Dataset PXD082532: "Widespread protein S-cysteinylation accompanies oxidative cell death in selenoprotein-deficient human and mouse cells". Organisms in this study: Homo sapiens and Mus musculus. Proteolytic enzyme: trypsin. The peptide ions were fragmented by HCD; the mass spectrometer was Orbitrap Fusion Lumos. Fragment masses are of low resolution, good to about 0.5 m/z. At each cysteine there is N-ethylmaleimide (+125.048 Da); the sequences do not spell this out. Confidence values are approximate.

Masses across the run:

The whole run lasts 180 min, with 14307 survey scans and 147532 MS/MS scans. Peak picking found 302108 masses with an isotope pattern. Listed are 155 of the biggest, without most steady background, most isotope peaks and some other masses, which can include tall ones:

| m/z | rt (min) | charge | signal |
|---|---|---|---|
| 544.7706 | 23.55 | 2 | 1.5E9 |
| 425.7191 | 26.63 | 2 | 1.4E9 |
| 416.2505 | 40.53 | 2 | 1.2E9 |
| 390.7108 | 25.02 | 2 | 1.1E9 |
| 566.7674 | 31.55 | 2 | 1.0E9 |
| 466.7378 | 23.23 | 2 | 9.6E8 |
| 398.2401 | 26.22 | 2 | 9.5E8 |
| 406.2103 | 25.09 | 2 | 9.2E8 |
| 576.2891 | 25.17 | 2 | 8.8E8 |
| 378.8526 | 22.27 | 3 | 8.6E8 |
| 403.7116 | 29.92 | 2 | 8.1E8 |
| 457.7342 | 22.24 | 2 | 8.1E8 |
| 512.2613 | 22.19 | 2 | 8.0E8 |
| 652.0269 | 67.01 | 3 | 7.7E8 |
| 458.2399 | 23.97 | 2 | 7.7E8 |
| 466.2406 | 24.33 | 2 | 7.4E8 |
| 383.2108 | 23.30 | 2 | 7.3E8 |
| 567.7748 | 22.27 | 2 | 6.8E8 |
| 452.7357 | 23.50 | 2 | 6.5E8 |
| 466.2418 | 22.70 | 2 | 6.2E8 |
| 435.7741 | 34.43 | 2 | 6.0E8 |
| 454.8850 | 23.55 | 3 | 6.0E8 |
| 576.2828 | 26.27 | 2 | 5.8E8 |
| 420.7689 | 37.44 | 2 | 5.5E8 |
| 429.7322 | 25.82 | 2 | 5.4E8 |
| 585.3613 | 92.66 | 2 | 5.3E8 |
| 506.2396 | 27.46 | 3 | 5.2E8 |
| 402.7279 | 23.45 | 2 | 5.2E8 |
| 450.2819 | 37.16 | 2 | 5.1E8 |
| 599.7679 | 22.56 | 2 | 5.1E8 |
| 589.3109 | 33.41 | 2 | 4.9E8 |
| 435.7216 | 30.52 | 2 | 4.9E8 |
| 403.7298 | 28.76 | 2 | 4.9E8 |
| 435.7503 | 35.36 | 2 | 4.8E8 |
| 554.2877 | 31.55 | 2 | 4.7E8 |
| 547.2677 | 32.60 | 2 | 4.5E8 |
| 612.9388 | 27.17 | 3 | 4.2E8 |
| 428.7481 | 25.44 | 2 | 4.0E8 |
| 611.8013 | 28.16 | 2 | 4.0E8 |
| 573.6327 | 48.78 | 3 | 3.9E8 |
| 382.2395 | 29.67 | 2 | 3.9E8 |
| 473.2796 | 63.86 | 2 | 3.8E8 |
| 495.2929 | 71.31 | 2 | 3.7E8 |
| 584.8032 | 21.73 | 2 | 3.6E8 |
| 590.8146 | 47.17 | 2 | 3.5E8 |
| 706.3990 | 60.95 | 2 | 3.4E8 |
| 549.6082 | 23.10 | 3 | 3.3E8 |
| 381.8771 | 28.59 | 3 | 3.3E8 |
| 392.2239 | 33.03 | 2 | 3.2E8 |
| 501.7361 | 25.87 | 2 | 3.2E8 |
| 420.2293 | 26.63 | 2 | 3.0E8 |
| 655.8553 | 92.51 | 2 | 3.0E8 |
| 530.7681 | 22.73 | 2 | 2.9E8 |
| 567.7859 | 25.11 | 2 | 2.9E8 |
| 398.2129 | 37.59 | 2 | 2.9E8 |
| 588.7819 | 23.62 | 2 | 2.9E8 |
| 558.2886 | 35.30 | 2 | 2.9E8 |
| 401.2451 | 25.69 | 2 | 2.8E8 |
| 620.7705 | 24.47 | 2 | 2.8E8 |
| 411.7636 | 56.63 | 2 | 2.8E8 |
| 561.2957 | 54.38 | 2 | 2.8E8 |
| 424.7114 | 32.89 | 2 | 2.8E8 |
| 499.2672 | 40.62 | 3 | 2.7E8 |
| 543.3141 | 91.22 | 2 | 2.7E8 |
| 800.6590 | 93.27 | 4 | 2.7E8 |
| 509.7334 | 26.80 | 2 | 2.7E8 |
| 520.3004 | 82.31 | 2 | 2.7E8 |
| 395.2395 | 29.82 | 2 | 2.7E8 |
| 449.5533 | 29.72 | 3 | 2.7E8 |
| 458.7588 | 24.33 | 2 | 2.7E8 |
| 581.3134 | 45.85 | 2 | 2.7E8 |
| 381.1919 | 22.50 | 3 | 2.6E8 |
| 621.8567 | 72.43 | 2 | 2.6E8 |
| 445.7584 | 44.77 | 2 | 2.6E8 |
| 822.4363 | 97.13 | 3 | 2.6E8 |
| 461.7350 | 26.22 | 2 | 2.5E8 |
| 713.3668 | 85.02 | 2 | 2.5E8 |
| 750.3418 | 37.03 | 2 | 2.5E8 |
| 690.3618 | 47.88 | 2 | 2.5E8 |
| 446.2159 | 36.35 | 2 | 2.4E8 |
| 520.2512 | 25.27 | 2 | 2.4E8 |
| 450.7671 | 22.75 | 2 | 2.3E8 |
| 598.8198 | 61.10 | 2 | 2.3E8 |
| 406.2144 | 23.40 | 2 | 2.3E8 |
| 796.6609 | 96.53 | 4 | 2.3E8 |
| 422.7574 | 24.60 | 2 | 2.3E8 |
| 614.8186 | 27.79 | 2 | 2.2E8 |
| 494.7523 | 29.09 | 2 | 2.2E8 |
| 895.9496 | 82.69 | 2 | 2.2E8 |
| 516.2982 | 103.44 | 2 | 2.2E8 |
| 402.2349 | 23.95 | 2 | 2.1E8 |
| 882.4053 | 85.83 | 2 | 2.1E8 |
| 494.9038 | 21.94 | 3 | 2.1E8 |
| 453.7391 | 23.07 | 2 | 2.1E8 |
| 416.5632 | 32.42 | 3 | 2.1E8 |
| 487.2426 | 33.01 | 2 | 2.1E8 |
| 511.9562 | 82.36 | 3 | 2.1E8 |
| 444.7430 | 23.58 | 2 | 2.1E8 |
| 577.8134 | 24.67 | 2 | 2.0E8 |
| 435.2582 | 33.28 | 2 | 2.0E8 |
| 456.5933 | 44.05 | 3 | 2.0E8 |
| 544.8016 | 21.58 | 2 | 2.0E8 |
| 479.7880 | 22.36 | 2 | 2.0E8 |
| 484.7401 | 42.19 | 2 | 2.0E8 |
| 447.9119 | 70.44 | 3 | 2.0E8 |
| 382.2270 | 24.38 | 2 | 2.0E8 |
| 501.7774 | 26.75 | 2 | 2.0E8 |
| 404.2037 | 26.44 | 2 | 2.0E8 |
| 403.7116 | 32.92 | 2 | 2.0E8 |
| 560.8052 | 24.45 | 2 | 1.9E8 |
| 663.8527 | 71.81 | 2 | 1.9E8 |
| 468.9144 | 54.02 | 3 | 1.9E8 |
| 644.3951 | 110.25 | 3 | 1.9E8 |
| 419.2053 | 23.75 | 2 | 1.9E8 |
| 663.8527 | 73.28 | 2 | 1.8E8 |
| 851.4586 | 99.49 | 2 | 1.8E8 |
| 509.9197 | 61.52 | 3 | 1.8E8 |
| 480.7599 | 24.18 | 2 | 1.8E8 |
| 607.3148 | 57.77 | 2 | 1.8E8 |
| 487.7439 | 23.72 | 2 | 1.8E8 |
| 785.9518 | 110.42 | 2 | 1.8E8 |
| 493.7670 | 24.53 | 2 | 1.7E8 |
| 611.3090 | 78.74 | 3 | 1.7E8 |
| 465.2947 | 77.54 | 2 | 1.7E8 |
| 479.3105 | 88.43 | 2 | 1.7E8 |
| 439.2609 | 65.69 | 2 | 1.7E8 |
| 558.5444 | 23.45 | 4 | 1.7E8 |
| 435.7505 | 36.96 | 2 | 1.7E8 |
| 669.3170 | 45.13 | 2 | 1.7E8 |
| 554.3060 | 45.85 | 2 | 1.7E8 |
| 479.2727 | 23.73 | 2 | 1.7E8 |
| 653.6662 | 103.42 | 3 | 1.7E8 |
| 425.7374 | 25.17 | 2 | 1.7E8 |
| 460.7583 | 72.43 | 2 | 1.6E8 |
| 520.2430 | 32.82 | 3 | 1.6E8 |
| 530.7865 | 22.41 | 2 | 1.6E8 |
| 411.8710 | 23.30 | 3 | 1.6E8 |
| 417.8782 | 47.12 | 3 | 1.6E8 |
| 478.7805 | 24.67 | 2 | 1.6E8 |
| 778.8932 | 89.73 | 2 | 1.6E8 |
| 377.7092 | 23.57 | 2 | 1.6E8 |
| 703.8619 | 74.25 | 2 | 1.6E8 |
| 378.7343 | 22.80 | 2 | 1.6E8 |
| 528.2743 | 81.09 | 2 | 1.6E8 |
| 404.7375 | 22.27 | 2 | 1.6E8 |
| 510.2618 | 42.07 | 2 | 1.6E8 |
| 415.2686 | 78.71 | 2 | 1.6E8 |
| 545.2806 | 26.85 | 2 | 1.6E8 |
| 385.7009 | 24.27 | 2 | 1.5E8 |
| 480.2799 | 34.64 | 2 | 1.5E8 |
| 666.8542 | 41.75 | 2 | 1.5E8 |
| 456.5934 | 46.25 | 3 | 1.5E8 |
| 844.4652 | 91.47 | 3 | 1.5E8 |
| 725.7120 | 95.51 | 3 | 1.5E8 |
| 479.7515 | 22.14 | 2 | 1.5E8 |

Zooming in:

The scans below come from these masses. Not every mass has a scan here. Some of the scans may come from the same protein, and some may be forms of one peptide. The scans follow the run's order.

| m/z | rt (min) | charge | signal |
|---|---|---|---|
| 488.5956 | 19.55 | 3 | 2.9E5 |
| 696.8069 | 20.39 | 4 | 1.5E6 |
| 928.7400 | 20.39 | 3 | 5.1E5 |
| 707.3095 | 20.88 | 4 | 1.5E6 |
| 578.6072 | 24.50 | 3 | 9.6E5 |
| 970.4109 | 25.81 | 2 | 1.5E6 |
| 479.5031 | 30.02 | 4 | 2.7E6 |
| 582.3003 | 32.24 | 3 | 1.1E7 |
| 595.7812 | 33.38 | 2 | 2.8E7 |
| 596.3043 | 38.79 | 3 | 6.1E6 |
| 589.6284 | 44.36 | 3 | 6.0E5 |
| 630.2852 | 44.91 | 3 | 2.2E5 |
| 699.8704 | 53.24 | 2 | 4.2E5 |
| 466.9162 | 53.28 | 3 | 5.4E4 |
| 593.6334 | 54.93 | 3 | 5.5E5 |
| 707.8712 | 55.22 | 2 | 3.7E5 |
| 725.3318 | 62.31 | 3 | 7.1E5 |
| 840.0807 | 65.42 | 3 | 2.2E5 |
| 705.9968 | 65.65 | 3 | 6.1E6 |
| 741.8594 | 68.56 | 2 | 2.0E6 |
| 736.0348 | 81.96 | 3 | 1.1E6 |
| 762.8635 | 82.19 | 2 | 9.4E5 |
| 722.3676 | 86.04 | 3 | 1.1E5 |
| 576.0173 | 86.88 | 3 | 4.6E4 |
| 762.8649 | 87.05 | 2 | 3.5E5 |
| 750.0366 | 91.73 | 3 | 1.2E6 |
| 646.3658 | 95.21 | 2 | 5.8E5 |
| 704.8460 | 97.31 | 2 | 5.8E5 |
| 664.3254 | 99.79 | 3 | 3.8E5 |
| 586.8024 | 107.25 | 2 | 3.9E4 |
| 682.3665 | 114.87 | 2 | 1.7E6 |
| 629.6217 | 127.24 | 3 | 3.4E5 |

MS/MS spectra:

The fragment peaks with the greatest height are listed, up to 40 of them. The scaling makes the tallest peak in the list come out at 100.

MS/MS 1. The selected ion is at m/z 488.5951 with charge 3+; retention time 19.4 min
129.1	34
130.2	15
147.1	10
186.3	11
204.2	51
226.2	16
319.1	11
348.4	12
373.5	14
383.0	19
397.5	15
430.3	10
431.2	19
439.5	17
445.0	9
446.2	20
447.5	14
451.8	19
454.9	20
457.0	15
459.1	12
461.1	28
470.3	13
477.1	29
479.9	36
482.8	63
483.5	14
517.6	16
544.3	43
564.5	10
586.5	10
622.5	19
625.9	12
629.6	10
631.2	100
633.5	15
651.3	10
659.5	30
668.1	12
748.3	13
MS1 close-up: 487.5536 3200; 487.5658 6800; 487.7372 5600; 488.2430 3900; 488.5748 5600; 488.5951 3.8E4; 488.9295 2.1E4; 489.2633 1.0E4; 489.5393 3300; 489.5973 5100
Peak identities: 147.1: y1 | 204.2: y2 | 319.1: y3 | 544.3: y5 | 633.5: y11 2+ | 348.4: b5 2+ | 461.1: b7 2+ | 631.2: b10 2+ | 659.5: b11 2+ | 129.1: y1-H2O | 430.3: y4-NH3 | 482.8: precursor-H2O 3+
Proposed peptide: (ac)-RRPENPKPQDGK (moderate, 65%)

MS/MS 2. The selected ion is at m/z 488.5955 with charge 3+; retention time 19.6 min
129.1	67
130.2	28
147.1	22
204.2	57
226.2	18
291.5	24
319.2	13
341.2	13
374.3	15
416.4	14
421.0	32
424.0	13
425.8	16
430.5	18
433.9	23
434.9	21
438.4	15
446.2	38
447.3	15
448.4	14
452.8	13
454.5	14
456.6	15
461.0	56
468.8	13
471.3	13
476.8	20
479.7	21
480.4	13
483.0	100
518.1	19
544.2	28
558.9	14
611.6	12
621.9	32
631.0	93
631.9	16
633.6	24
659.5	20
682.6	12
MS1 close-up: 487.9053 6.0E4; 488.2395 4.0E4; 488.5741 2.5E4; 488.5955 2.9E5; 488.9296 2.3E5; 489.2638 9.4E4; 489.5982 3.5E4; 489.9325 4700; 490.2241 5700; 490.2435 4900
Peak identities: 147.1: y1 | 204.2: y2 | 319.2: y3 | 544.2: y5 | 633.6: y11 2+ | 291.5: b4 2+ | 461.0: b7 2+ | 631.0: b10 2+ | 421.0: b10 3+ | 659.5: b11 2+ | 129.1: y1-H2O | 621.9: b10-H2O 2+ | 483.0: precursor-H2O 3+
Proposed peptide: (ac)-RRPENPKPQDGK (weak, 60%)

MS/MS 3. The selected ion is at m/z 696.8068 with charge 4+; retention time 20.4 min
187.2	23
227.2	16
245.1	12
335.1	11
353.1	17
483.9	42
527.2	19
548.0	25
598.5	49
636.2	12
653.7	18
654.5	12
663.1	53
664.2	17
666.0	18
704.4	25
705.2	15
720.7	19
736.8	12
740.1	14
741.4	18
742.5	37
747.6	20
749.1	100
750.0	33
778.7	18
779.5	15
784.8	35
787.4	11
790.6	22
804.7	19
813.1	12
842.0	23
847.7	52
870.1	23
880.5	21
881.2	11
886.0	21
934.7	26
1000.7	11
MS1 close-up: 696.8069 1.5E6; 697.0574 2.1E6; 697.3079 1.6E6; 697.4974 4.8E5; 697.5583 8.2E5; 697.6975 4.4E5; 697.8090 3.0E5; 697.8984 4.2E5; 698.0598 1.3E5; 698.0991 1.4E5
Peak identities: 483.9: y8 2+ | 548.0: y9 2+ | 598.5: y10 2+ | 663.1: y11 2+ | 720.7: y12 2+ | 749.1: y13 2+ | 813.1: y14 2+ | 870.1: y15 2+ | 934.7: y16 2+ | 666.0: y17 3+ | 704.4: y18 3+ | 747.6: y19 3+ | 790.6: y20 3+ | 847.7: y22 3+ | 886.0: y23 3+ | 245.1: b2 | 740.1: y13-H2O 2+ | 227.2: b2-H2O | 527.2: b5-H2O
Proposed peptide: EDGNEEDKENQGDETQGQQPPQRR (very strong, 99%)

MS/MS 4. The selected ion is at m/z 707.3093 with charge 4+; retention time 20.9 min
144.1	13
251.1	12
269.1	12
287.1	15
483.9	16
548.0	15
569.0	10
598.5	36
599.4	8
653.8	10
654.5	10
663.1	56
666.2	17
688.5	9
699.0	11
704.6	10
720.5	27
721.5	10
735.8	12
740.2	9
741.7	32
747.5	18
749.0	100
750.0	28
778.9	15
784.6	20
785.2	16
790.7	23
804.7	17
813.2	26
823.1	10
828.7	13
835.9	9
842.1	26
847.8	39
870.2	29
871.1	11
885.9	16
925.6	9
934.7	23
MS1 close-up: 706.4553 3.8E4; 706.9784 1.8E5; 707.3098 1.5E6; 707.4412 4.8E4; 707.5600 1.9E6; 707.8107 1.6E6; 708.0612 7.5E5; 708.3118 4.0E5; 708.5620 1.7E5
Compared with scan 3, this peptide measures about 42.01 Da heavier. Recurring here: that scan's y12 2+, y13 2+, y15 2+, y16 2+, y18 3+, y19 3+, y22 3+ and y23 3+. Shifted by that mass: scan 3's b2 to 287.1.
Peak identities: 483.9: y8 2+ | 548.0: y9 2+ | 598.5: y10 2+ | 663.1: y11 2+ | 720.5: y12 2+ | 749.0: y13 2+ | 870.2: y15 2+ | 934.7: y16 2+ | 704.6: y18 3+ | 747.5: y19 3+ | 828.7: y21 3+ | 847.8: y22 3+ | 885.9: y23 3+ | 287.1: b2 | 269.1: b2-H2O | 144.1: a1 or b2 2+ | 666.2: y17 3+ or b11 2+ | 813.2: y14 2+ or b7-H2O
Proposed peptide: (ac)-EDGNEEDKENQGDETQGQQPPQRR (moderate, 65%)

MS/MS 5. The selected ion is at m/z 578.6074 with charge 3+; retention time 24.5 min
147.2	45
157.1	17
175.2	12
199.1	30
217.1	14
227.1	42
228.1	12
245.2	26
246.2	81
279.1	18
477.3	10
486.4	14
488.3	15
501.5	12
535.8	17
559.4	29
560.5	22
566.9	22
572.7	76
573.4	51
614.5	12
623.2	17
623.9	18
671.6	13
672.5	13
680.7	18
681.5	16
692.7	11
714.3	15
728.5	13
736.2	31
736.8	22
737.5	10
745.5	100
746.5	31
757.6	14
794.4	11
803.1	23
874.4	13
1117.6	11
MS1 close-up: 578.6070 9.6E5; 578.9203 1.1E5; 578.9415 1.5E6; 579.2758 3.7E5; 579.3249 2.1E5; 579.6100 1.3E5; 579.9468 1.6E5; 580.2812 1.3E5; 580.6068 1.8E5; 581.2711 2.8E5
Peak identities: 147.2: y1 | 246.2: y2 | 745.5: y6 | 1117.6: y9 | 559.4: y9 2+ | 623.2: y10 2+ | 227.1: b2 | 794.4: b13 2+ | 614.5: y10-H2O 2+ | 803.1: y13-H2O 2+ | 736.2: b12-H2O 2+ | 199.1: a2 | 486.4: b8-H2O 2+ or y4-NH3 | 680.7: b11 2+ or y11 2+ | 572.7: precursor-H2O 3+ | 746.5: y6 13C
Proposed peptide: (pyro)-QDFDQMLQEIQEVK (strong, 90%)

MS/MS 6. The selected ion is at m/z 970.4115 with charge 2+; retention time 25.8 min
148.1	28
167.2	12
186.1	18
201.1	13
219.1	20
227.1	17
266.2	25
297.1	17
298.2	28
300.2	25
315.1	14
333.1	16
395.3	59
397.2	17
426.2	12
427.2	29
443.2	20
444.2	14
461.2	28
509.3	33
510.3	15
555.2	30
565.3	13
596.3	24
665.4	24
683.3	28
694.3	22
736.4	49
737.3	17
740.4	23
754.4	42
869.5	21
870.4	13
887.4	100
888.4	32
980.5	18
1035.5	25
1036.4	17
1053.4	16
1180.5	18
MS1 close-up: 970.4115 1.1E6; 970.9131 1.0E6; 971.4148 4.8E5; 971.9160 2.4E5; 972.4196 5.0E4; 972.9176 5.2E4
Peak identities: 148.1: y1 | 219.1: y2 | 333.1: y4 | 461.2: y5 | 887.4: y9 | 300.2: b3 | 397.2: b4 | 565.3: b6 | 694.3: b7 | 1053.4: b11 | 201.1: y2-H2O | 315.1: y4-H2O | 443.2: y5-H2O | 167.2: b2-H2O | 1035.5: b11-H2O | 888.4: y9 13C
Proposed peptide: (ac)-AADPPAENSSAPEAEQGGAE (very weak, 30%)

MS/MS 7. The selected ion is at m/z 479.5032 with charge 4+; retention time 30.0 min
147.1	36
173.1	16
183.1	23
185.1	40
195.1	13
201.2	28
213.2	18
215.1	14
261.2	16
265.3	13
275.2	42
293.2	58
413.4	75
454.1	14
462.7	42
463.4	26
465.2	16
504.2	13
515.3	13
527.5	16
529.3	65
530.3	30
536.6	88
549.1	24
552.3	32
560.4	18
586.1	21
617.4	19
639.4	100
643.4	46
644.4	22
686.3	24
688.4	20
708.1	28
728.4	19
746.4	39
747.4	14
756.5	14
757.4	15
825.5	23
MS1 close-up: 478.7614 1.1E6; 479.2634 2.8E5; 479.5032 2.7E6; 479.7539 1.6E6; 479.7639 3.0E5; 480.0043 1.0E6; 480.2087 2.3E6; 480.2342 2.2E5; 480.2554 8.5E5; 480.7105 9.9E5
Peak identities: 147.1: y1 | 275.2: y2 | 560.4: y5 | 688.4: y6 | 825.5: y7 | 413.4: y7 2+ | 462.7: y8 2+ | 536.6: y9 2+ | 586.1: y10 2+ | 643.4: y11 2+ | 708.1: y12 2+ | 515.3: y13 3+ | 527.5: y9-H2O 2+
Proposed peptide: (ac)-NDTKEDVFVHQTAIKK (strong, 90%)

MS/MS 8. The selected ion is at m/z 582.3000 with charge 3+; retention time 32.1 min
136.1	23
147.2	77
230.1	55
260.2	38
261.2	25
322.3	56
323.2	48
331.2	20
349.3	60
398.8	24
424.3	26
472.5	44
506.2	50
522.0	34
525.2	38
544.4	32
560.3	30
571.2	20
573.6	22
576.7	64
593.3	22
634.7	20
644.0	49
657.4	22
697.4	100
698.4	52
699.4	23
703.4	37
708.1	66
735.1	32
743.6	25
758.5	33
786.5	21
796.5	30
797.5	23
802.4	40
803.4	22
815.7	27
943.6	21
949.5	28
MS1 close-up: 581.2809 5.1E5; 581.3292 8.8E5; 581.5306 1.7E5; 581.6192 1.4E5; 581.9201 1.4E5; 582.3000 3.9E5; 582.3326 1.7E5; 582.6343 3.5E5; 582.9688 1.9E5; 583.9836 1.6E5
Peak identities: 147.2: y1 | 260.2: y2 | 331.2: y3 | 560.3: y5 | 697.4: y6 | 349.3: y6 2+ | 796.5: y7 | 398.8: y7 2+ | 943.6: y8 | 522.0: y9 2+ | 644.0: y11 2+ | 758.5: y13 2+ | 506.2: y13 3+ | 815.7: y14 2+ | 544.4: y14 3+ | 230.1: b2 | 703.4: b6 | 802.4: b7 | 949.5: b8 | 525.2: b9 2+ | 593.3: b10 2+ | 657.4: b11 2+ | 743.6: b13 2+ | 708.1: y12 2+ or b12 2+ | 698.4: y6 13C | 803.4: b7 13C
Proposed peptide: NDTKEDVFVHQTAIK (very strong, 99%)

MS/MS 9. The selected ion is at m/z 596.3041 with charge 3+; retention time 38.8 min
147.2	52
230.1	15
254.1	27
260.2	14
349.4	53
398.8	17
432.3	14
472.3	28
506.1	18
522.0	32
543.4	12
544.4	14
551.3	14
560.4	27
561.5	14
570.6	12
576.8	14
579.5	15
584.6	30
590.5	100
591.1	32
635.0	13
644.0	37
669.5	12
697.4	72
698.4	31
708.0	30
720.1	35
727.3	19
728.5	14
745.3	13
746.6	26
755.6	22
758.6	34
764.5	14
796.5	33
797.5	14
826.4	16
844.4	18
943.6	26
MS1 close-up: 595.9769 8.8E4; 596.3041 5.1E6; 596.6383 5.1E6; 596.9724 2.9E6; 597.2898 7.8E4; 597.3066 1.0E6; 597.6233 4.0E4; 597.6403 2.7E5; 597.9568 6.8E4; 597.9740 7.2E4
Relative to scan 8, this peptide measures about 42.01 Da heavier. Shared peaks include that scan's y7, y7 2+, y8, y9 2+, y11 2+, y13 2+, y13 3+ and y14 3+. Shifted by that mass, divided by the ion's charge: that scan's b6 to 745.3, b7 to 844.4, b13 2+ to 764.5.
Peak identities: 147.2: y1 | 260.2: y2 | 432.3: y4 | 560.4: y5 | 697.4: y6 | 349.4: y6 2+ | 796.5: y7 | 398.8: y7 2+ | 943.6: y8 | 522.0: y9 2+ | 579.5: y10 2+ | 644.0: y11 2+ | 708.0: y12 2+ | 758.6: y13 2+ | 506.1: y13 3+ | 544.4: y14 3+ | 745.3: b6 | 844.4: b7 | 764.5: b13 2+ | 543.4: y5-NH3 | 570.6: y10-H2O 2+ | 635.0: y11-H2O 2+ | 254.1: b2-H2O | 727.3: b6-H2O | 826.4: b7-H2O | 669.5: b11-H2O 2+ | 720.1: b12-H2O 2+ | 755.6: b13-H2O 2+ | 472.3: y8 2+ or y12 3+ | 590.5: precursor-H2O 3+ | 698.4: y6 13C | 797.5: y7 13C
Proposed peptide: (ac)-NDTKEDVFVHQTAIK (moderate, 70%)

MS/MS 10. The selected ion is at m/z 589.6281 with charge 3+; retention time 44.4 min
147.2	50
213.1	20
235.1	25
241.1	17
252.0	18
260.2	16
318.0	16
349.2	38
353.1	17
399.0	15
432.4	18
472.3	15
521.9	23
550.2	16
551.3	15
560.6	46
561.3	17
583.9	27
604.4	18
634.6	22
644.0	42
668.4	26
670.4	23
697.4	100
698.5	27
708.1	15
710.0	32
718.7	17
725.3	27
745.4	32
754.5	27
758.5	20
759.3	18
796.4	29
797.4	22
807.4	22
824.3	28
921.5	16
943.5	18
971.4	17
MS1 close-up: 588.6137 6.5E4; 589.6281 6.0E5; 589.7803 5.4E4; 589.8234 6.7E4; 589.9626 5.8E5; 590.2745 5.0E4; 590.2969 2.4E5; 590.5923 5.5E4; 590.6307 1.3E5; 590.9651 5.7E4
Against scan 8, the neutral mass is about 21.98 Da heavier. Shared peaks include that scan's y6, y6 2+, y7, y7 2+, y8, y9 2+, y11 2+ and y13 2+. Shifted by that mass, divided by the ion's charge: that scan's b2 to 252.0, b6 to 725.3, b7 to 824.3, b8 to 971.4, b10 2+ to 604.4.
Peak identities: 147.2: y1 | 260.2: y2 | 432.4: y4 | 697.4: y6 | 349.2: y6 2+ | 796.4: y7 | 399.0: y7 2+ | 943.5: y8 | 521.9: y9 2+ | 644.0: y11 2+ | 708.1: y12 2+ | 758.5: y13 2+ | 252.0: b2 | 353.1: b3 | 241.1: b4 2+ | 725.3: b6 | 824.3: b7 | 971.4: b8 | 604.4: b10 2+ | 668.4: b11 2+ | 718.7: b12 2+ | 754.5: b13 2+ | 235.1: b2-NH3 | 807.4: b7-NH3 | 710.0: b12-H2O 2+ | 745.4: b13-H2O 2+ | 472.3: y8 2+ or y12 3+ | 583.9: precursor-H2O 3+ | 698.5: y6 13C
Proposed peptide: NDTKEDVFVHQTAIK with a sodium ion in place of a proton (+21.982 Da) (unlocalised) (strong, 90%)

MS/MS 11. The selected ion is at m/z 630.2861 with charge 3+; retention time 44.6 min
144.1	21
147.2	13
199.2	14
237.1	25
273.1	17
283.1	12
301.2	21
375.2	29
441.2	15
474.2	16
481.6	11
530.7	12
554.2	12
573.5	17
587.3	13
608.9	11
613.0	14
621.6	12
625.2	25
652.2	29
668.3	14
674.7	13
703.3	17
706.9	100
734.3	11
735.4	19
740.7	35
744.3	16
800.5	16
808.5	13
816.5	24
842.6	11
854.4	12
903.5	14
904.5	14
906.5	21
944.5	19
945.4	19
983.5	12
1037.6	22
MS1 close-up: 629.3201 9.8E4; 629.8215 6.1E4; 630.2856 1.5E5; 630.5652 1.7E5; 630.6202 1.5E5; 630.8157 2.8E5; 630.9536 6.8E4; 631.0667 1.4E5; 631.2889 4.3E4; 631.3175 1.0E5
Peak identities: 147.2: y1 | 375.2: y2 | 474.2: y3 | 587.3: y4 | 734.3: y5 | 906.5: y7 | 441.2: b4 | 554.2: b5 | 854.4: b8 | 983.5: b9 | 652.2: b12 2+ | 668.3: b6 or y11 2+
Proposed peptide: SSEHINEGETAM(ox)LVCK (very strong, 99%)

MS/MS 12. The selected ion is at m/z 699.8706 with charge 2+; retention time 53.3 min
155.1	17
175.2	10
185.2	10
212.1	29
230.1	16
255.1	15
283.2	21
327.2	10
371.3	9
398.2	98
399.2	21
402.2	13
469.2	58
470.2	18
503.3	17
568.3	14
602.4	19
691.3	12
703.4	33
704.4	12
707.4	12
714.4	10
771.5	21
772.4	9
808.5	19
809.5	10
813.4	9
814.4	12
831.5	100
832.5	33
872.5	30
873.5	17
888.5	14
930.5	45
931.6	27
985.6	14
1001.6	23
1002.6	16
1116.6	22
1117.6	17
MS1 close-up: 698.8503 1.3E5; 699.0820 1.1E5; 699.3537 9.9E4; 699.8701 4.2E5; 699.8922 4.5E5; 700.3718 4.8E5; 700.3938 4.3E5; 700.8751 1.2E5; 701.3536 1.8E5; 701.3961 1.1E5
Peak identities: 175.2: y1 | 402.2: y4 | 503.3: y5 | 602.4: y6 | 703.4: y7 | 831.5: y8 | 930.5: y9 | 1001.6: y10 | 1116.6: y11 | 155.1: b2 | 212.1: b3 | 283.2: b4 | 398.2: b5 | 469.2: b6 | 568.3: b7 | 327.2: y3-H2O | 813.4: y8-H2O | 814.4: y8-NH3 | 255.1: a4 | 399.2: b5 13C | 470.2: b6 13C | 704.4: y7 13C | 832.5: y8 13C | 931.6: y9 13C | 1002.6: y10 13C | 1117.6: y11 13C
Proposed peptide: (+26)-AGGADAVQTVTGGLR (strong, 90%)

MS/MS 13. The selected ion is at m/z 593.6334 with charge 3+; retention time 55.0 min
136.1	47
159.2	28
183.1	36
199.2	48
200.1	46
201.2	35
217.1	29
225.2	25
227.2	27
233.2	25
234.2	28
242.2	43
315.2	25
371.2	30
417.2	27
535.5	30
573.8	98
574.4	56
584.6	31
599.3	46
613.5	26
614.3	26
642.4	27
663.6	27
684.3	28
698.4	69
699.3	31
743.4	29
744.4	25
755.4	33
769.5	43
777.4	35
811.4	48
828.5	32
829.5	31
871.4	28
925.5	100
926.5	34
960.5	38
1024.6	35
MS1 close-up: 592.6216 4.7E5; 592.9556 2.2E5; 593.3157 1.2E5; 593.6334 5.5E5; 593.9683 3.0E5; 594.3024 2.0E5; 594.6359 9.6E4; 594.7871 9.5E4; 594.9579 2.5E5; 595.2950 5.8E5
Peak identities: 234.2: y2 | 371.2: y3 | 599.3: y4 | 698.4: y5 | 811.4: y6 | 925.5: y7 | 1024.6: y8 | 769.5: y13 2+ | 242.2: b2 | 684.3: b6 | 755.4: b7 | 217.1: y2-NH3 | 225.2: b2-NH3 | 699.3: y5 13C | 926.5: y7 13C
Proposed peptide: LQAQQDAVNIVCHSK (very strong, 99%)

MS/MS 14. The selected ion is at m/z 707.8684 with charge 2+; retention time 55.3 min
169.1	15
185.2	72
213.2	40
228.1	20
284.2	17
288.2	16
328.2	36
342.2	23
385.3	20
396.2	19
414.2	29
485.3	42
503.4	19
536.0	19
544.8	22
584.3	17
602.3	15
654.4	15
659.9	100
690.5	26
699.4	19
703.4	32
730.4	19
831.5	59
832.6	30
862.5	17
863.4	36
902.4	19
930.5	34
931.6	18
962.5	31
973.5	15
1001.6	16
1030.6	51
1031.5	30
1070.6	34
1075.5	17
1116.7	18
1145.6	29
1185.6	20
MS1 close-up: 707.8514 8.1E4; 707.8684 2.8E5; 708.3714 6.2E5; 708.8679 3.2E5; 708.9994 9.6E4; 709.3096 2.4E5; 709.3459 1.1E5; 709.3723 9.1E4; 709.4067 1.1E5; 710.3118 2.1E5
Compared with scan 12, the neutral mass is about 16.00 Da heavier. Shared peaks include that scan's y5, y6, y7, y8, y9, y10 and y11. Moved by the same mass: scan 12's b3 to 228.1, b5 to 414.2, b6 to 485.3, b7 to 584.3.
Peak identities: 288.2: y2 | 503.4: y5 | 602.3: y6 | 703.4: y7 | 831.5: y8 | 930.5: y9 | 1001.6: y10 | 1116.7: y11 | 228.1: b3 | 414.2: b5 | 485.3: b6 | 584.3: b7 | 1070.6: b12 | 328.2: y3-NH3 | 385.3: y4-NH3 | 396.2: b5-H2O | 832.6: y8 13C | 931.6: y9 13C
Proposed peptide: (ac)-AGGADAVQTVTGGLR (moderate, 80%)

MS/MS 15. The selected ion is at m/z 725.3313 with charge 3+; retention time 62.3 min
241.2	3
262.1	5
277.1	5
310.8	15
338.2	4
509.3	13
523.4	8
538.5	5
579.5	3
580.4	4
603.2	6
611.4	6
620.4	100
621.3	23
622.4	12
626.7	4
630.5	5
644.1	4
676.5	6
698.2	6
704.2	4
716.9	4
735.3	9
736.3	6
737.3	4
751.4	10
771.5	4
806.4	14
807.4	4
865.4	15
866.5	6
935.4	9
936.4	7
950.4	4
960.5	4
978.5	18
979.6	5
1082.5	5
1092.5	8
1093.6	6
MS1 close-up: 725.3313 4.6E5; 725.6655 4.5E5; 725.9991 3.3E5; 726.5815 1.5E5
Peak identities: 338.2: y2 | 523.4: y4 | 620.4: y5 | 310.8: y5 2+ | 735.3: y6 | 806.4: y7 | 935.4: y8 | 1082.5: y9 | 509.3: b4 | 751.4: b6 | 865.4: b7 | 978.5: b8 | 1092.5: b9 | 960.5: b8-H2O | 611.4: b10-H2O 2+ | 621.3: y5 13C | 807.4: y7 13C | 866.5: b7 13C | 979.6: b8 13C | 1093.6: b9 13C
Proposed peptide: (ac)-SELHIENLNM(ox)EADPGQYR (strong, 85%)

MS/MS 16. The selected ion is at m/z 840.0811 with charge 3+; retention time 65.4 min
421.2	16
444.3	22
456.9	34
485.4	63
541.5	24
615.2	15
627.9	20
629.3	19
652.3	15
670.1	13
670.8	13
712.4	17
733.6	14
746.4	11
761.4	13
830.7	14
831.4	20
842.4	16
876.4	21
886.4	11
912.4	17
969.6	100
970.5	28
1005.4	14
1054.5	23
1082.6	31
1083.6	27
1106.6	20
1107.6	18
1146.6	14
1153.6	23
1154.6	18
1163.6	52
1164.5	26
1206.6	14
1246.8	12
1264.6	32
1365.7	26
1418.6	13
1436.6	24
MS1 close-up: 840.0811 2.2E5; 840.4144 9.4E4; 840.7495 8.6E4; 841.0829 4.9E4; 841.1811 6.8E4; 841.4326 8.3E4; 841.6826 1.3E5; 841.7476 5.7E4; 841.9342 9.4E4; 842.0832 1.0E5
Peak identities: 444.3: y4 | 761.4: y7 | 876.4: y8 | 1005.4: y9 | 1106.6: y10 | 1163.6: y11 | 1264.6: y12 | 1365.7: y13 | 1436.6: y14 | 712.4: b8 | 421.2: b9 2+ | 912.4: b10 | 456.9: b10 2+ | 969.6: b11 | 485.4: b11 2+ | 1082.6: b12 | 1153.6: b13 | 627.9: b14 2+ | 1146.6: y11-NH3 | 970.5: b11 13C | 1083.6: b12 13C | 1154.6: b13 13C | 1164.5: y11 13C
Proposed peptide: (ac)-RAAAASAAEAGIATTGTEDSDDALLK (weak, 60%)

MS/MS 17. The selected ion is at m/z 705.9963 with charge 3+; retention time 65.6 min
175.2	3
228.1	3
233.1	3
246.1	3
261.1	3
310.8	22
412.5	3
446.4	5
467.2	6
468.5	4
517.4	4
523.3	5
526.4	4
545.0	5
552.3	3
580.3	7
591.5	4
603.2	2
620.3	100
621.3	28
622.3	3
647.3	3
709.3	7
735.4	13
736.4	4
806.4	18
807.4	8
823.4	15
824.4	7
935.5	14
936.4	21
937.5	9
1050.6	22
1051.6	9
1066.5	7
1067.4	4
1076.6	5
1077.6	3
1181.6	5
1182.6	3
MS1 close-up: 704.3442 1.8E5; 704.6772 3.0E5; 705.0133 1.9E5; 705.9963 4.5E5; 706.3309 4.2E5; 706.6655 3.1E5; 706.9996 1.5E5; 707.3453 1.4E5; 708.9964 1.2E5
Against scan 15, this peptide measures about 58.01 Da lighter. The peaks in common include that scan's y4, y5, y5 2+, y6, y7 and y8.
Peak identities: 175.2: y1 | 523.3: y4 | 620.3: y5 | 310.8: y5 2+ | 735.4: y6 | 806.4: y7 | 935.5: y8 | 1066.5: y9 | 467.2: b4 | 580.3: b5 | 709.3: b6 | 823.4: b7 | 936.4: b8 | 1050.6: b9 | 1181.6: b10 | 591.5: b10 2+ | 603.2: y5-NH3 | 621.3: y5 13C | 736.4: y6 13C | 807.4: y7 13C | 824.4: b7 13C | 937.5: b8 13C | 1051.6: b9 13C | 1067.4: y9 13C | 1182.6: b10 13C
Proposed peptide: SELHIENLNMEADPGQYR (very strong, 99%)

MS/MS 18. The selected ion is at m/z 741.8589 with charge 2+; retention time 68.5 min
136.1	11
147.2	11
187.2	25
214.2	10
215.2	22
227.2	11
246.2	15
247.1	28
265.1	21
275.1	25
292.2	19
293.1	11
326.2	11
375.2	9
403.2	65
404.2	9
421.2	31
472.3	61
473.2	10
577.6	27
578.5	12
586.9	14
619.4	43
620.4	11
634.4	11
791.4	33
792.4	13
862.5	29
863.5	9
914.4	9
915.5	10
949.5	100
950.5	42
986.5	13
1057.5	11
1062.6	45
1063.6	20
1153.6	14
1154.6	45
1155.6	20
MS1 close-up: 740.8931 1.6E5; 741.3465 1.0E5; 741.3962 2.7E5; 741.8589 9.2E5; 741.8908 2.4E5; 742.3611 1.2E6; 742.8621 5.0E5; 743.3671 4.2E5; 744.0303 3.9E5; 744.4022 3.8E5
Peak identities: 147.2: y1 | 246.2: y2 | 375.2: y3 | 472.3: y4 | 619.4: y5 | 791.4: y7 | 862.5: y8 | 949.5: y9 | 1062.6: y10 | 293.1: b2 | 421.2: b3 | 586.9: y11-H2O 2+ | 275.1: b2-H2O | 403.2: b3-H2O | 265.1: a2 | 136.1: Imm-Y | 473.2: y4 13C | 620.4: y5 13C | 792.4: y7 13C | 863.5: y8 13C | 950.5: y9 13C | 1063.6: y10 13C
Proposed peptide: EYQISAGDFPEVK (very strong, 99%)

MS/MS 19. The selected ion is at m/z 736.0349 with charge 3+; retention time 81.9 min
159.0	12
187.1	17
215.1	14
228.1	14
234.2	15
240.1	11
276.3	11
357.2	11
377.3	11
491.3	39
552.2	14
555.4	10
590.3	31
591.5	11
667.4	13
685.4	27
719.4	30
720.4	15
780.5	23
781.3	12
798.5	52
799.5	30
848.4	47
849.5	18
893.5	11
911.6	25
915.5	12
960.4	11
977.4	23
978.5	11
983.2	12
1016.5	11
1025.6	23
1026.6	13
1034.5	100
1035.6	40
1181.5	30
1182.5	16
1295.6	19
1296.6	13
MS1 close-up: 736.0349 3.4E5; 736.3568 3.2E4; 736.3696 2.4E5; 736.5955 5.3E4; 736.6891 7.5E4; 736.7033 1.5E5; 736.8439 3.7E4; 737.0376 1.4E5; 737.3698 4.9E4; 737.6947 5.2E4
Peak identities: 276.3: y2 | 377.3: y3 | 491.3: y4 | 590.3: y5 | 719.4: y6 | 848.4: y7 | 977.4: y8 | 1034.5: y9 | 1181.5: y10 | 1295.6: y11 | 357.2: b3 | 685.4: b6 | 798.5: b7 | 911.6: b8 | 1025.6: b9 | 915.5: b16 2+ | 960.4: y8-NH3 | 1016.5: y9-H2O | 240.1: b2-H2O | 667.4: b6-H2O | 780.5: b7-H2O | 893.5: b8-H2O | 720.4: y6 13C | 781.3: b7-H2O 13C | 799.5: b7 13C | 849.5: y7 13C | 978.5: y8 13C | 1026.6: b9 13C | 1035.6: y9 13C | 1182.5: y10 13C | 1296.6: y11 13C
Proposed peptide: EKVNVDIINFGEEEVNTEK (very strong, 99%)

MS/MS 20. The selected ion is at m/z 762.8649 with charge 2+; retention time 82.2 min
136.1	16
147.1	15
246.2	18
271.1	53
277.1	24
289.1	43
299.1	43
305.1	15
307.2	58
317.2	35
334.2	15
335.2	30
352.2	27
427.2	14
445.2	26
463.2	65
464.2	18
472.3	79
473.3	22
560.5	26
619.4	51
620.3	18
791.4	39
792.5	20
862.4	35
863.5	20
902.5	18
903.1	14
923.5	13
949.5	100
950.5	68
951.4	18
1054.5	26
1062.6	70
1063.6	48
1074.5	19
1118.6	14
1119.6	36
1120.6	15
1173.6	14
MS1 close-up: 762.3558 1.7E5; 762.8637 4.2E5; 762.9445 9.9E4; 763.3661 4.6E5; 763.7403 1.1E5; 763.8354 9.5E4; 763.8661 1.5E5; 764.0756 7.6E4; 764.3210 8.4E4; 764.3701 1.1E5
Against scan 18, the neutral mass is about 42.01 Da heavier. Shared peaks include scan 18's y1, y2, y4, y5, y7, y8, y9 and y10. Shifted by that mass: that scan's b2 to 335.2, b3 to 463.2.
Peak identities: 147.1: y1 | 246.2: y2 | 472.3: y4 | 619.4: y5 | 791.4: y7 | 862.4: y8 | 949.5: y9 | 1062.6: y10 | 335.2: b2 | 463.2: b3 | 1173.6: y11-NH3 | 317.2: b2-H2O | 445.2: b3-H2O | 307.2: a2 | 136.1: Imm-Y | 464.2: b3 13C | 473.3: y4 13C | 620.3: y5 13C | 792.5: y7 13C | 863.5: y8 13C | 950.5: y9 13C | 1063.6: y10 13C
Proposed peptide: (ac)-EYQISAGDFPEVK (moderate, 70%)

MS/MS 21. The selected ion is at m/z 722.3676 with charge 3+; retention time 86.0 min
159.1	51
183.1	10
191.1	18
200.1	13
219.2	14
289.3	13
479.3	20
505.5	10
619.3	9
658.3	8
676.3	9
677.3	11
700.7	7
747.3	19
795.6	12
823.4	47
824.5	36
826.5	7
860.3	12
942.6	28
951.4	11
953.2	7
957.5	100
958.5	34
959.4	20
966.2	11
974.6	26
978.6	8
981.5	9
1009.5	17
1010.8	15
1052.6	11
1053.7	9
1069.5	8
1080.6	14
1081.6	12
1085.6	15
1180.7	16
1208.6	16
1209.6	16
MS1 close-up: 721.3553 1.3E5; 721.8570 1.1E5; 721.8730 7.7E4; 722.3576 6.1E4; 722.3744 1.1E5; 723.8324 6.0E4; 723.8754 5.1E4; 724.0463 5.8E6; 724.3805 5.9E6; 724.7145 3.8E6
Peak identities: 289.3: y2 | 619.3: y5 | 747.3: y6 | 860.3: y7 | 957.5: y8 | 479.3: y8 2+ | 1085.6: y9 | 676.3: b6 | 823.4: b7 | 1009.5: b8 | 505.5: b8 2+ | 1080.6: b9 | 1208.6: b10 | 658.3: b6-H2O | 981.5: a8 | 159.1: Imm-W | 958.5: y8 13C | 1081.6: b9 13C
Proposed peptide: RVYIGSFWAQPLQNTDNR (very strong, 99%)

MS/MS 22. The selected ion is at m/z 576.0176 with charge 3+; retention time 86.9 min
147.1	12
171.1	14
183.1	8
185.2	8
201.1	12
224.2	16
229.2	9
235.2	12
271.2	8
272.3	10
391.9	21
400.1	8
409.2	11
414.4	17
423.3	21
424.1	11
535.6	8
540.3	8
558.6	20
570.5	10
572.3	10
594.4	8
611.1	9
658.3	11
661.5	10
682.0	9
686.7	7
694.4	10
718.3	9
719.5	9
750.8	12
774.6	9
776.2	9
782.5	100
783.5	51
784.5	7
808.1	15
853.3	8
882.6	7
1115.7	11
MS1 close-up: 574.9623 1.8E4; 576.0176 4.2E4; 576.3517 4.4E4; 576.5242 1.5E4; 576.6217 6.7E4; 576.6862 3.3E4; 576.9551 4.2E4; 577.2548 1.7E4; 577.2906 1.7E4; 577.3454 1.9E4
Peak identities: 572.3: y5 | 782.5: y7 | 391.9: y7 2+ | 1115.7: y10 | 558.6: y10 2+ | 423.3: b7 2+ | 594.4: b5-NH3 | 414.4: b7-H2O 2+ | 783.5: y7 13C
Proposed peptide: (ac)-VKEVLPHVPLGVIQR (very weak, 30%)

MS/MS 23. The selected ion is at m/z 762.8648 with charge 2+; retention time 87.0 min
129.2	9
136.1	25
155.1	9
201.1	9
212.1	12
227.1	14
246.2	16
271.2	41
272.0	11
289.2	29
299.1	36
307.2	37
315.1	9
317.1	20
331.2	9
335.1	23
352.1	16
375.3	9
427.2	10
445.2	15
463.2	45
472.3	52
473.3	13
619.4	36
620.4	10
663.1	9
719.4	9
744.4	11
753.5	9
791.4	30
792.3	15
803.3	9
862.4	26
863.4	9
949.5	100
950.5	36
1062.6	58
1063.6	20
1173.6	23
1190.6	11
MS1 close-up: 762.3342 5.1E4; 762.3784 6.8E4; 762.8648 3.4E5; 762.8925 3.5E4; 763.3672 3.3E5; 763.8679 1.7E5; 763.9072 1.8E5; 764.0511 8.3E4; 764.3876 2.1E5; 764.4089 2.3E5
Relative to scan 18, the neutral mass is about 42.01 Da heavier. Shared peaks include scan 18's y2, y3, y4, y5, y8, y9 and y10. Moved by the same mass: scan 18's b2 to 335.1, b3 to 463.2.
Peak identities: 246.2: y2 | 375.3: y3 | 472.3: y4 | 619.4: y5 | 862.4: y8 | 949.5: y9 | 1062.6: y10 | 1190.6: y11 | 335.1: b2 | 463.2: b3 | 129.2: y1-H2O | 1173.6: y11-NH3 | 317.1: b2-H2O | 445.2: b3-H2O | 307.2: a2 | 791.4: y7 or b7 | 136.1: Imm-Y | 473.3: y4 13C | 620.4: y5 13C | 863.4: y8 13C | 950.5: y9 13C | 1063.6: y10 13C
Proposed peptide: (ac)-EYQISAGDFPEVK (moderate, 75%)

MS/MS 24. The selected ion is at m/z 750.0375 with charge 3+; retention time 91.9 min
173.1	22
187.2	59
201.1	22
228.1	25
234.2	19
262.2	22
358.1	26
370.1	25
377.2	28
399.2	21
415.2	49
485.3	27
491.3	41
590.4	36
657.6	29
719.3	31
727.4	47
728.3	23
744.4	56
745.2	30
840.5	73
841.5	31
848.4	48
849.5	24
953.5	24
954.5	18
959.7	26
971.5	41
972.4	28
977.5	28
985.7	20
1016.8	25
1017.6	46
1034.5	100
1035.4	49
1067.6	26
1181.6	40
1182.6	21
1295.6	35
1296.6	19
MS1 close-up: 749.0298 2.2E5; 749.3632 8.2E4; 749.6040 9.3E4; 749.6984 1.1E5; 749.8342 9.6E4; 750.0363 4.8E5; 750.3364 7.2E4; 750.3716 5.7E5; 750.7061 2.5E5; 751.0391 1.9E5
Peak identities: none
Proposed peptide: no reliable match

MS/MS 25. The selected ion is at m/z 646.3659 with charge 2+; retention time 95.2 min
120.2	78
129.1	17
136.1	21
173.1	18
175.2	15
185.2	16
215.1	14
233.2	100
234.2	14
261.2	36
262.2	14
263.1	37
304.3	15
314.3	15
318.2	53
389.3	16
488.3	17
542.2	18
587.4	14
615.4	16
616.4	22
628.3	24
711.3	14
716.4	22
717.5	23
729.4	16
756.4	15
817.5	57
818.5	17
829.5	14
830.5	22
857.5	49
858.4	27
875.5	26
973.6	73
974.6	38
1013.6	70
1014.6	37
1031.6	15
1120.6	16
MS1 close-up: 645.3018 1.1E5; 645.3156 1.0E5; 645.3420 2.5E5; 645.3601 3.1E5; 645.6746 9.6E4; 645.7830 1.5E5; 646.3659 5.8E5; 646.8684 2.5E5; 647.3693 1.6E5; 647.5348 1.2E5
Peak identities: none
Proposed peptide: not identified

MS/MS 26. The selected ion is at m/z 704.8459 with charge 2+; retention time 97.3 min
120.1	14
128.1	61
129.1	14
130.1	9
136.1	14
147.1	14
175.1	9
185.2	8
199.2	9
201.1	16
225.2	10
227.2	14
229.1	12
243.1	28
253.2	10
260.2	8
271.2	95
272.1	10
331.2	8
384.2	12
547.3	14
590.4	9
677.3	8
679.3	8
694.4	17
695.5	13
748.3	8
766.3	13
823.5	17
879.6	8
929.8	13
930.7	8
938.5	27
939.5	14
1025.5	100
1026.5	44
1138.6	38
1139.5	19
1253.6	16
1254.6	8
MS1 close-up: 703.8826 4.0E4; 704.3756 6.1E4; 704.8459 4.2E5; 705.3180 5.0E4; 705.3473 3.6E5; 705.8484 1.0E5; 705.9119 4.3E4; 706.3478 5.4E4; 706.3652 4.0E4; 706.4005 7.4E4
Peak identities: 147.1: y1 | 260.2: y2 | 331.2: y3 | 547.3: y5 | 694.4: y6 | 823.5: y7 | 938.5: y8 | 1025.5: y9 | 1138.6: y10 | 1253.6: y11 | 271.2: b2 | 384.2: b3 | 677.3: y6-NH3 | 253.2: b2-H2O | 128.1: a1 | 243.1: a2 or y2-NH3 | 120.1: Imm-F | 939.5: y8 13C | 1026.5: y9 13C | 1139.5: y10 13C | 1254.6: y11 13C
Proposed peptide: (ac)-LDISDEFSEAIK (moderate, 80%)

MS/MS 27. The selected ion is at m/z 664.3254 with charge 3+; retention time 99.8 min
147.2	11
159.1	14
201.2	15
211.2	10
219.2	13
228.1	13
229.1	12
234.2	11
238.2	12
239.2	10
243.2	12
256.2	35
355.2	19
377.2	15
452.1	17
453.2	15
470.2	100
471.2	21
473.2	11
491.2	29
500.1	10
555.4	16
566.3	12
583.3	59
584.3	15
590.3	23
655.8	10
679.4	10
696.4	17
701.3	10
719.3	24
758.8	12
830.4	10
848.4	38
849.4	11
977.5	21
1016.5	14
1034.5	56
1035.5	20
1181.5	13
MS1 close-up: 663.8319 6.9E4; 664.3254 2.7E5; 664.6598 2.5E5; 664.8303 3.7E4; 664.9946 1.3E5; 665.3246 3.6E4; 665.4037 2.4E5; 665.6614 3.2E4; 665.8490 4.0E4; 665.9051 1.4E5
Compared with scan 19, this peptide measures about 215.13 Da lighter. Shared peaks include that scan's y3, y4, y5, y6, y7, y8, y9 and y10. Moved by the same mass: scan 19's b6 to 470.2 (b4 here), b7 to 583.3 (b5 here), b8 to 696.4 (b6 here).
Peak identities: 147.2: y1 | 377.2: y3 | 491.2: y4 | 590.3: y5 | 719.3: y6 | 848.4: y7 | 977.5: y8 | 1034.5: y9 | 1181.5: y10 | 256.2: b2 | 355.2: b3 | 470.2: b4 | 583.3: b5 | 696.4: b6 | 473.2: y4-H2O | 830.4: y7-H2O | 1016.5: y9-H2O | 238.2: b2-H2O | 452.1: b4-H2O | 566.3: b5-NH3 | 679.4: b6-NH3 | 228.1: a2 | 701.3: b12 2+ or y6-H2O | 471.2: b4 13C | 584.3: b5 13C | 849.4: y7 13C | 1035.5: y9 13C
Proposed peptide: (ac)-VNVDIINFGEEEVNTEK (strong, 85%)

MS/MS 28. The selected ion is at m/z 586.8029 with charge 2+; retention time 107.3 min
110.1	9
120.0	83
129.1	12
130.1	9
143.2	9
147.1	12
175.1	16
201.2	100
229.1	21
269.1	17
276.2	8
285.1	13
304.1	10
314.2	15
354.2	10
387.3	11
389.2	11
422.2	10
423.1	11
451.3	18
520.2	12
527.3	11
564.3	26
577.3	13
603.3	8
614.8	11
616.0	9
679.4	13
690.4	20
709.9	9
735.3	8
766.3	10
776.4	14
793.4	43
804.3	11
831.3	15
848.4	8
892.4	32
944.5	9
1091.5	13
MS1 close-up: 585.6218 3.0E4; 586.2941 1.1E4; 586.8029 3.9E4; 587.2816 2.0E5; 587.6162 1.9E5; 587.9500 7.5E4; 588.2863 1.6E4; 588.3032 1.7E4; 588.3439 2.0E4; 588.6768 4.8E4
Peak identities: 175.1: y1 | 387.3: y3 | 603.3: y5 | 831.3: y7 | 944.5: y8 | 201.2: a1 | 314.2: a2
Proposed peptide: CLLDTDVLR (very strong, 98%)

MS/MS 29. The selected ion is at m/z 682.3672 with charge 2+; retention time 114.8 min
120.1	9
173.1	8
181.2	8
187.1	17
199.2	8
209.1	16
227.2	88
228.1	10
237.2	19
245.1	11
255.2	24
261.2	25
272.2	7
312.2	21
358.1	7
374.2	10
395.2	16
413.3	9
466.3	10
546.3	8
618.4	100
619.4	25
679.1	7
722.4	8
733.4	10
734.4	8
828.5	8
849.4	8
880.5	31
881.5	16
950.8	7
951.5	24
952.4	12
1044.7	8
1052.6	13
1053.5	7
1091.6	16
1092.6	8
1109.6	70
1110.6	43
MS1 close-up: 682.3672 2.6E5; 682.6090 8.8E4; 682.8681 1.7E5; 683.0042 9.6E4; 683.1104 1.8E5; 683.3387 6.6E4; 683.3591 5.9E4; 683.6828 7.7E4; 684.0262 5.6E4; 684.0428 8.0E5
Peak identities: none
Proposed peptide: unknown

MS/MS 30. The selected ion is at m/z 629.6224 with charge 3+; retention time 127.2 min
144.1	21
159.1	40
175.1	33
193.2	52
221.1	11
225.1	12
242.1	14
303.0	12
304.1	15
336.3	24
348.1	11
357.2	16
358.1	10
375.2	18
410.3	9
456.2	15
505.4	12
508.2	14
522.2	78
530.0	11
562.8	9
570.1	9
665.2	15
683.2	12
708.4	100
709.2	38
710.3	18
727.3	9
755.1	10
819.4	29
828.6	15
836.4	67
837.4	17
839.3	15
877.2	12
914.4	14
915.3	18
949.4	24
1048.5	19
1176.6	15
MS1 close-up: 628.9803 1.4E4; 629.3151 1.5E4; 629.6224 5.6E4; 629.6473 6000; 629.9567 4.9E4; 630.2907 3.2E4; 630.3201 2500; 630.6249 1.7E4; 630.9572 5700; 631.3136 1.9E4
Peak identities: 175.1: y1 | 304.1: y2 | 375.2: y3 | 522.2: y4 | 708.4: y5 | 836.4: y6 | 949.4: y7 | 1048.5: y8 | 1176.6: y9 | 915.3: y13 2+ | 221.1: b2 | 242.1: b4 2+ | 839.3: b6 | 357.2: y3-H2O | 819.4: y6-NH3 | 193.2: a2 | 683.2: b10 2+ or a5 | 159.1: Imm-W | 709.2: y5 13C | 837.4: y6 13C
Proposed peptide: GYDFCQVLQWFAER (very strong, 99%)

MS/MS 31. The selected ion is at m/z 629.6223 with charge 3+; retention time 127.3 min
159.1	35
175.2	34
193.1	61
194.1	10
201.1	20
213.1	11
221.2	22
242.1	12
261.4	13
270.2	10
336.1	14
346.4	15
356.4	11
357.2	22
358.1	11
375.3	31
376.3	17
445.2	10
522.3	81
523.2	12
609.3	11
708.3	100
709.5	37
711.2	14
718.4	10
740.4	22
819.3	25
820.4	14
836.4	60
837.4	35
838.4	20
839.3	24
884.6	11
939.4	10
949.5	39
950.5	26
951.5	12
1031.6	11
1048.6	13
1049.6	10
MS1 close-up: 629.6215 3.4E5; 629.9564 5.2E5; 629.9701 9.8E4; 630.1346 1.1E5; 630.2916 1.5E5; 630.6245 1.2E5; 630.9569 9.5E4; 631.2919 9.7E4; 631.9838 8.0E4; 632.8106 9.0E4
Same precursor as scan 30 and at about the same time. Shared peaks include scan 30's b6, y1, y3, y4, y5, y6, y7 and y8.
Peak identities: 175.2: y1 | 375.3: y3 | 522.3: y4 | 708.3: y5 | 836.4: y6 | 949.5: y7 | 1048.6: y8 | 221.2: b2 | 336.1: b3 | 242.1: b4 2+ | 711.2: b5 | 839.3: b6 | 357.2: y3-H2O | 819.3: y6-NH3 | 1031.6: y8-NH3 | 193.1: a2 | 159.1: Imm-W | 523.2: y4 13C | 709.5: y5 13C | 820.4: y6-NH3 13C | 837.4: y6 13C | 950.5: y7 13C | 1049.6: y8 13C
Proposed peptide: GYDFCQVLQWFAER (very strong, 99%)

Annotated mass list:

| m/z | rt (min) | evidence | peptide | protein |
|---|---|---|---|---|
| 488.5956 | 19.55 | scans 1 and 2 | (ac)-RRPENPKPQDGK (uncertain) | YBX1, if the peptide is right |
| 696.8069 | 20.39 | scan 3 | EDGNEEDKENQGDETQGQQPPQRR | YBX1 |
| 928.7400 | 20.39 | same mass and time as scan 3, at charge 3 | EDGNEEDKENQGDETQGQQPPQRR | YBX1 |
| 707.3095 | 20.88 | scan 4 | (ac)-EDGNEEDKENQGDETQGQQPPQRR (uncertain) | YBX1, if the peptide is right |
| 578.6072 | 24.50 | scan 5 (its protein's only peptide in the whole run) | (pyro)-QDFDQMLQEIQEVK | SLC30A9 (rests on one peptide) |
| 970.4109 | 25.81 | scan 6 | (ac)-AADPPAENSSAPEAEQGGAE (only a guess) | YBX1, if the peptide is right |
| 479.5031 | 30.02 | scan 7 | (ac)-NDTKEDVFVHQTAIKK | YBX1 (or a close relative) |
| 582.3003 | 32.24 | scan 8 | NDTKEDVFVHQTAIK | YBX1 (or a close relative) |
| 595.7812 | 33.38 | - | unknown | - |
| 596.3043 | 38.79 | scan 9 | (ac)-NDTKEDVFVHQTAIK (uncertain) | YBX1 (or a close relative), if the peptide is right |
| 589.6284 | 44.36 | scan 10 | NDTKEDVFVHQTAIK with a sodium ion in place of a proton (+21.982 Da); the site is not settled | YBX1 (or a close relative) |
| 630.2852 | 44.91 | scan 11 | SSEHINEGETAM(ox)LVCK | BSG |
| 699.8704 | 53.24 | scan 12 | (+26)-AGGADAVQTVTGGLR | EHD4 |
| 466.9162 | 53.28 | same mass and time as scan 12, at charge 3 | (+26)-AGGADAVQTVTGGLR | EHD4 |
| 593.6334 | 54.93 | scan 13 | LQAQQDAVNIVCHSK | PSMD4 |
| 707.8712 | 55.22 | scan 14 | (ac)-AGGADAVQTVTGGLR (uncertain) | EHD4, if the peptide is right |
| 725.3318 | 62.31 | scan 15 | (ac)-SELHIENLNM(ox)EADPGQYR | BSG |
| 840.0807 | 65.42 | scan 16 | (ac)-RAAAASAAEAGIATTGTEDSDDALLK (uncertain) | PSMD4, if the peptide is right |
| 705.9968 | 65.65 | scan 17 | SELHIENLNMEADPGQYR | BSG |
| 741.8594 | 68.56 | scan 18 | EYQISAGDFPEVK | EHD4 |
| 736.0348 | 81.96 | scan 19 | EKVNVDIINFGEEEVNTEK | PSMD4 (or a close relative) |
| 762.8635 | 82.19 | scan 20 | (ac)-EYQISAGDFPEVK (uncertain) | EHD4, if the peptide is right |
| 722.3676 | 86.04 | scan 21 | RVYIGSFWAQPLQNTDNR | EHD4 |
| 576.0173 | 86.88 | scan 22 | (ac)-VKEVLPHVPLGVIQR (only a guess) | AUP1, if the peptide is right |
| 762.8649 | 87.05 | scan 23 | (ac)-EYQISAGDFPEVK (uncertain) | EHD4, if the peptide is right |
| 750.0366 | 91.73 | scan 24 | unknown | - |
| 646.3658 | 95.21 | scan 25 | unknown | - |
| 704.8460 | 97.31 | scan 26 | (ac)-LDISDEFSEAIK (uncertain) | EHD4, if the peptide is right |
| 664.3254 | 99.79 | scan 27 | (ac)-VNVDIINFGEEEVNTEK | PSMD4 (or a close relative) |
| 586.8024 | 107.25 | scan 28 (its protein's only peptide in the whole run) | CLLDTDVLR | MIB2 (rests on one peptide) |
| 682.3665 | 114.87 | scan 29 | unknown | - |
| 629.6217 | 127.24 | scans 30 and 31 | GYDFCQVLQWFAER | EHD4 |

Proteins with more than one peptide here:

- Scans 3, 7, 8 and 10: 3 peptides of Y-box-binding protein 1 (YBX1, P67809, Homo sapiens). These scans cover residues 78-93 and 257-280 of its 324 residues. 2 of the peptides could also come from a close relative. Scans 1, 2, 4, 6 and 9 may belong here too.
- Scans 11, 15 and 17: 2 peptides of Basigin (BSG, P35613, Homo sapiens). These scans cover residues 228-243 and 283-300 of its 385 residues.
- Scans 12, 18, 21, 30 and 31: 4 peptides of EH domain-containing protein 4 (EHD4, Q9H223, Homo sapiens). These scans cover residues 15-29, 171-184, 254-271 and 348-360 of its 541 residues. Scans 14, 20, 23 and 26 may belong here too.
- Scans 13, 19 and 27: 3 peptides of 26S proteasome non-ATPase regulatory subunit 4 (PSMD4, P55036, Homo sapiens). These scans cover residues 26-40 and 134-152 of its 377 residues. 2 of the peptides could also come from a close relative. Scan 16 may belong here too.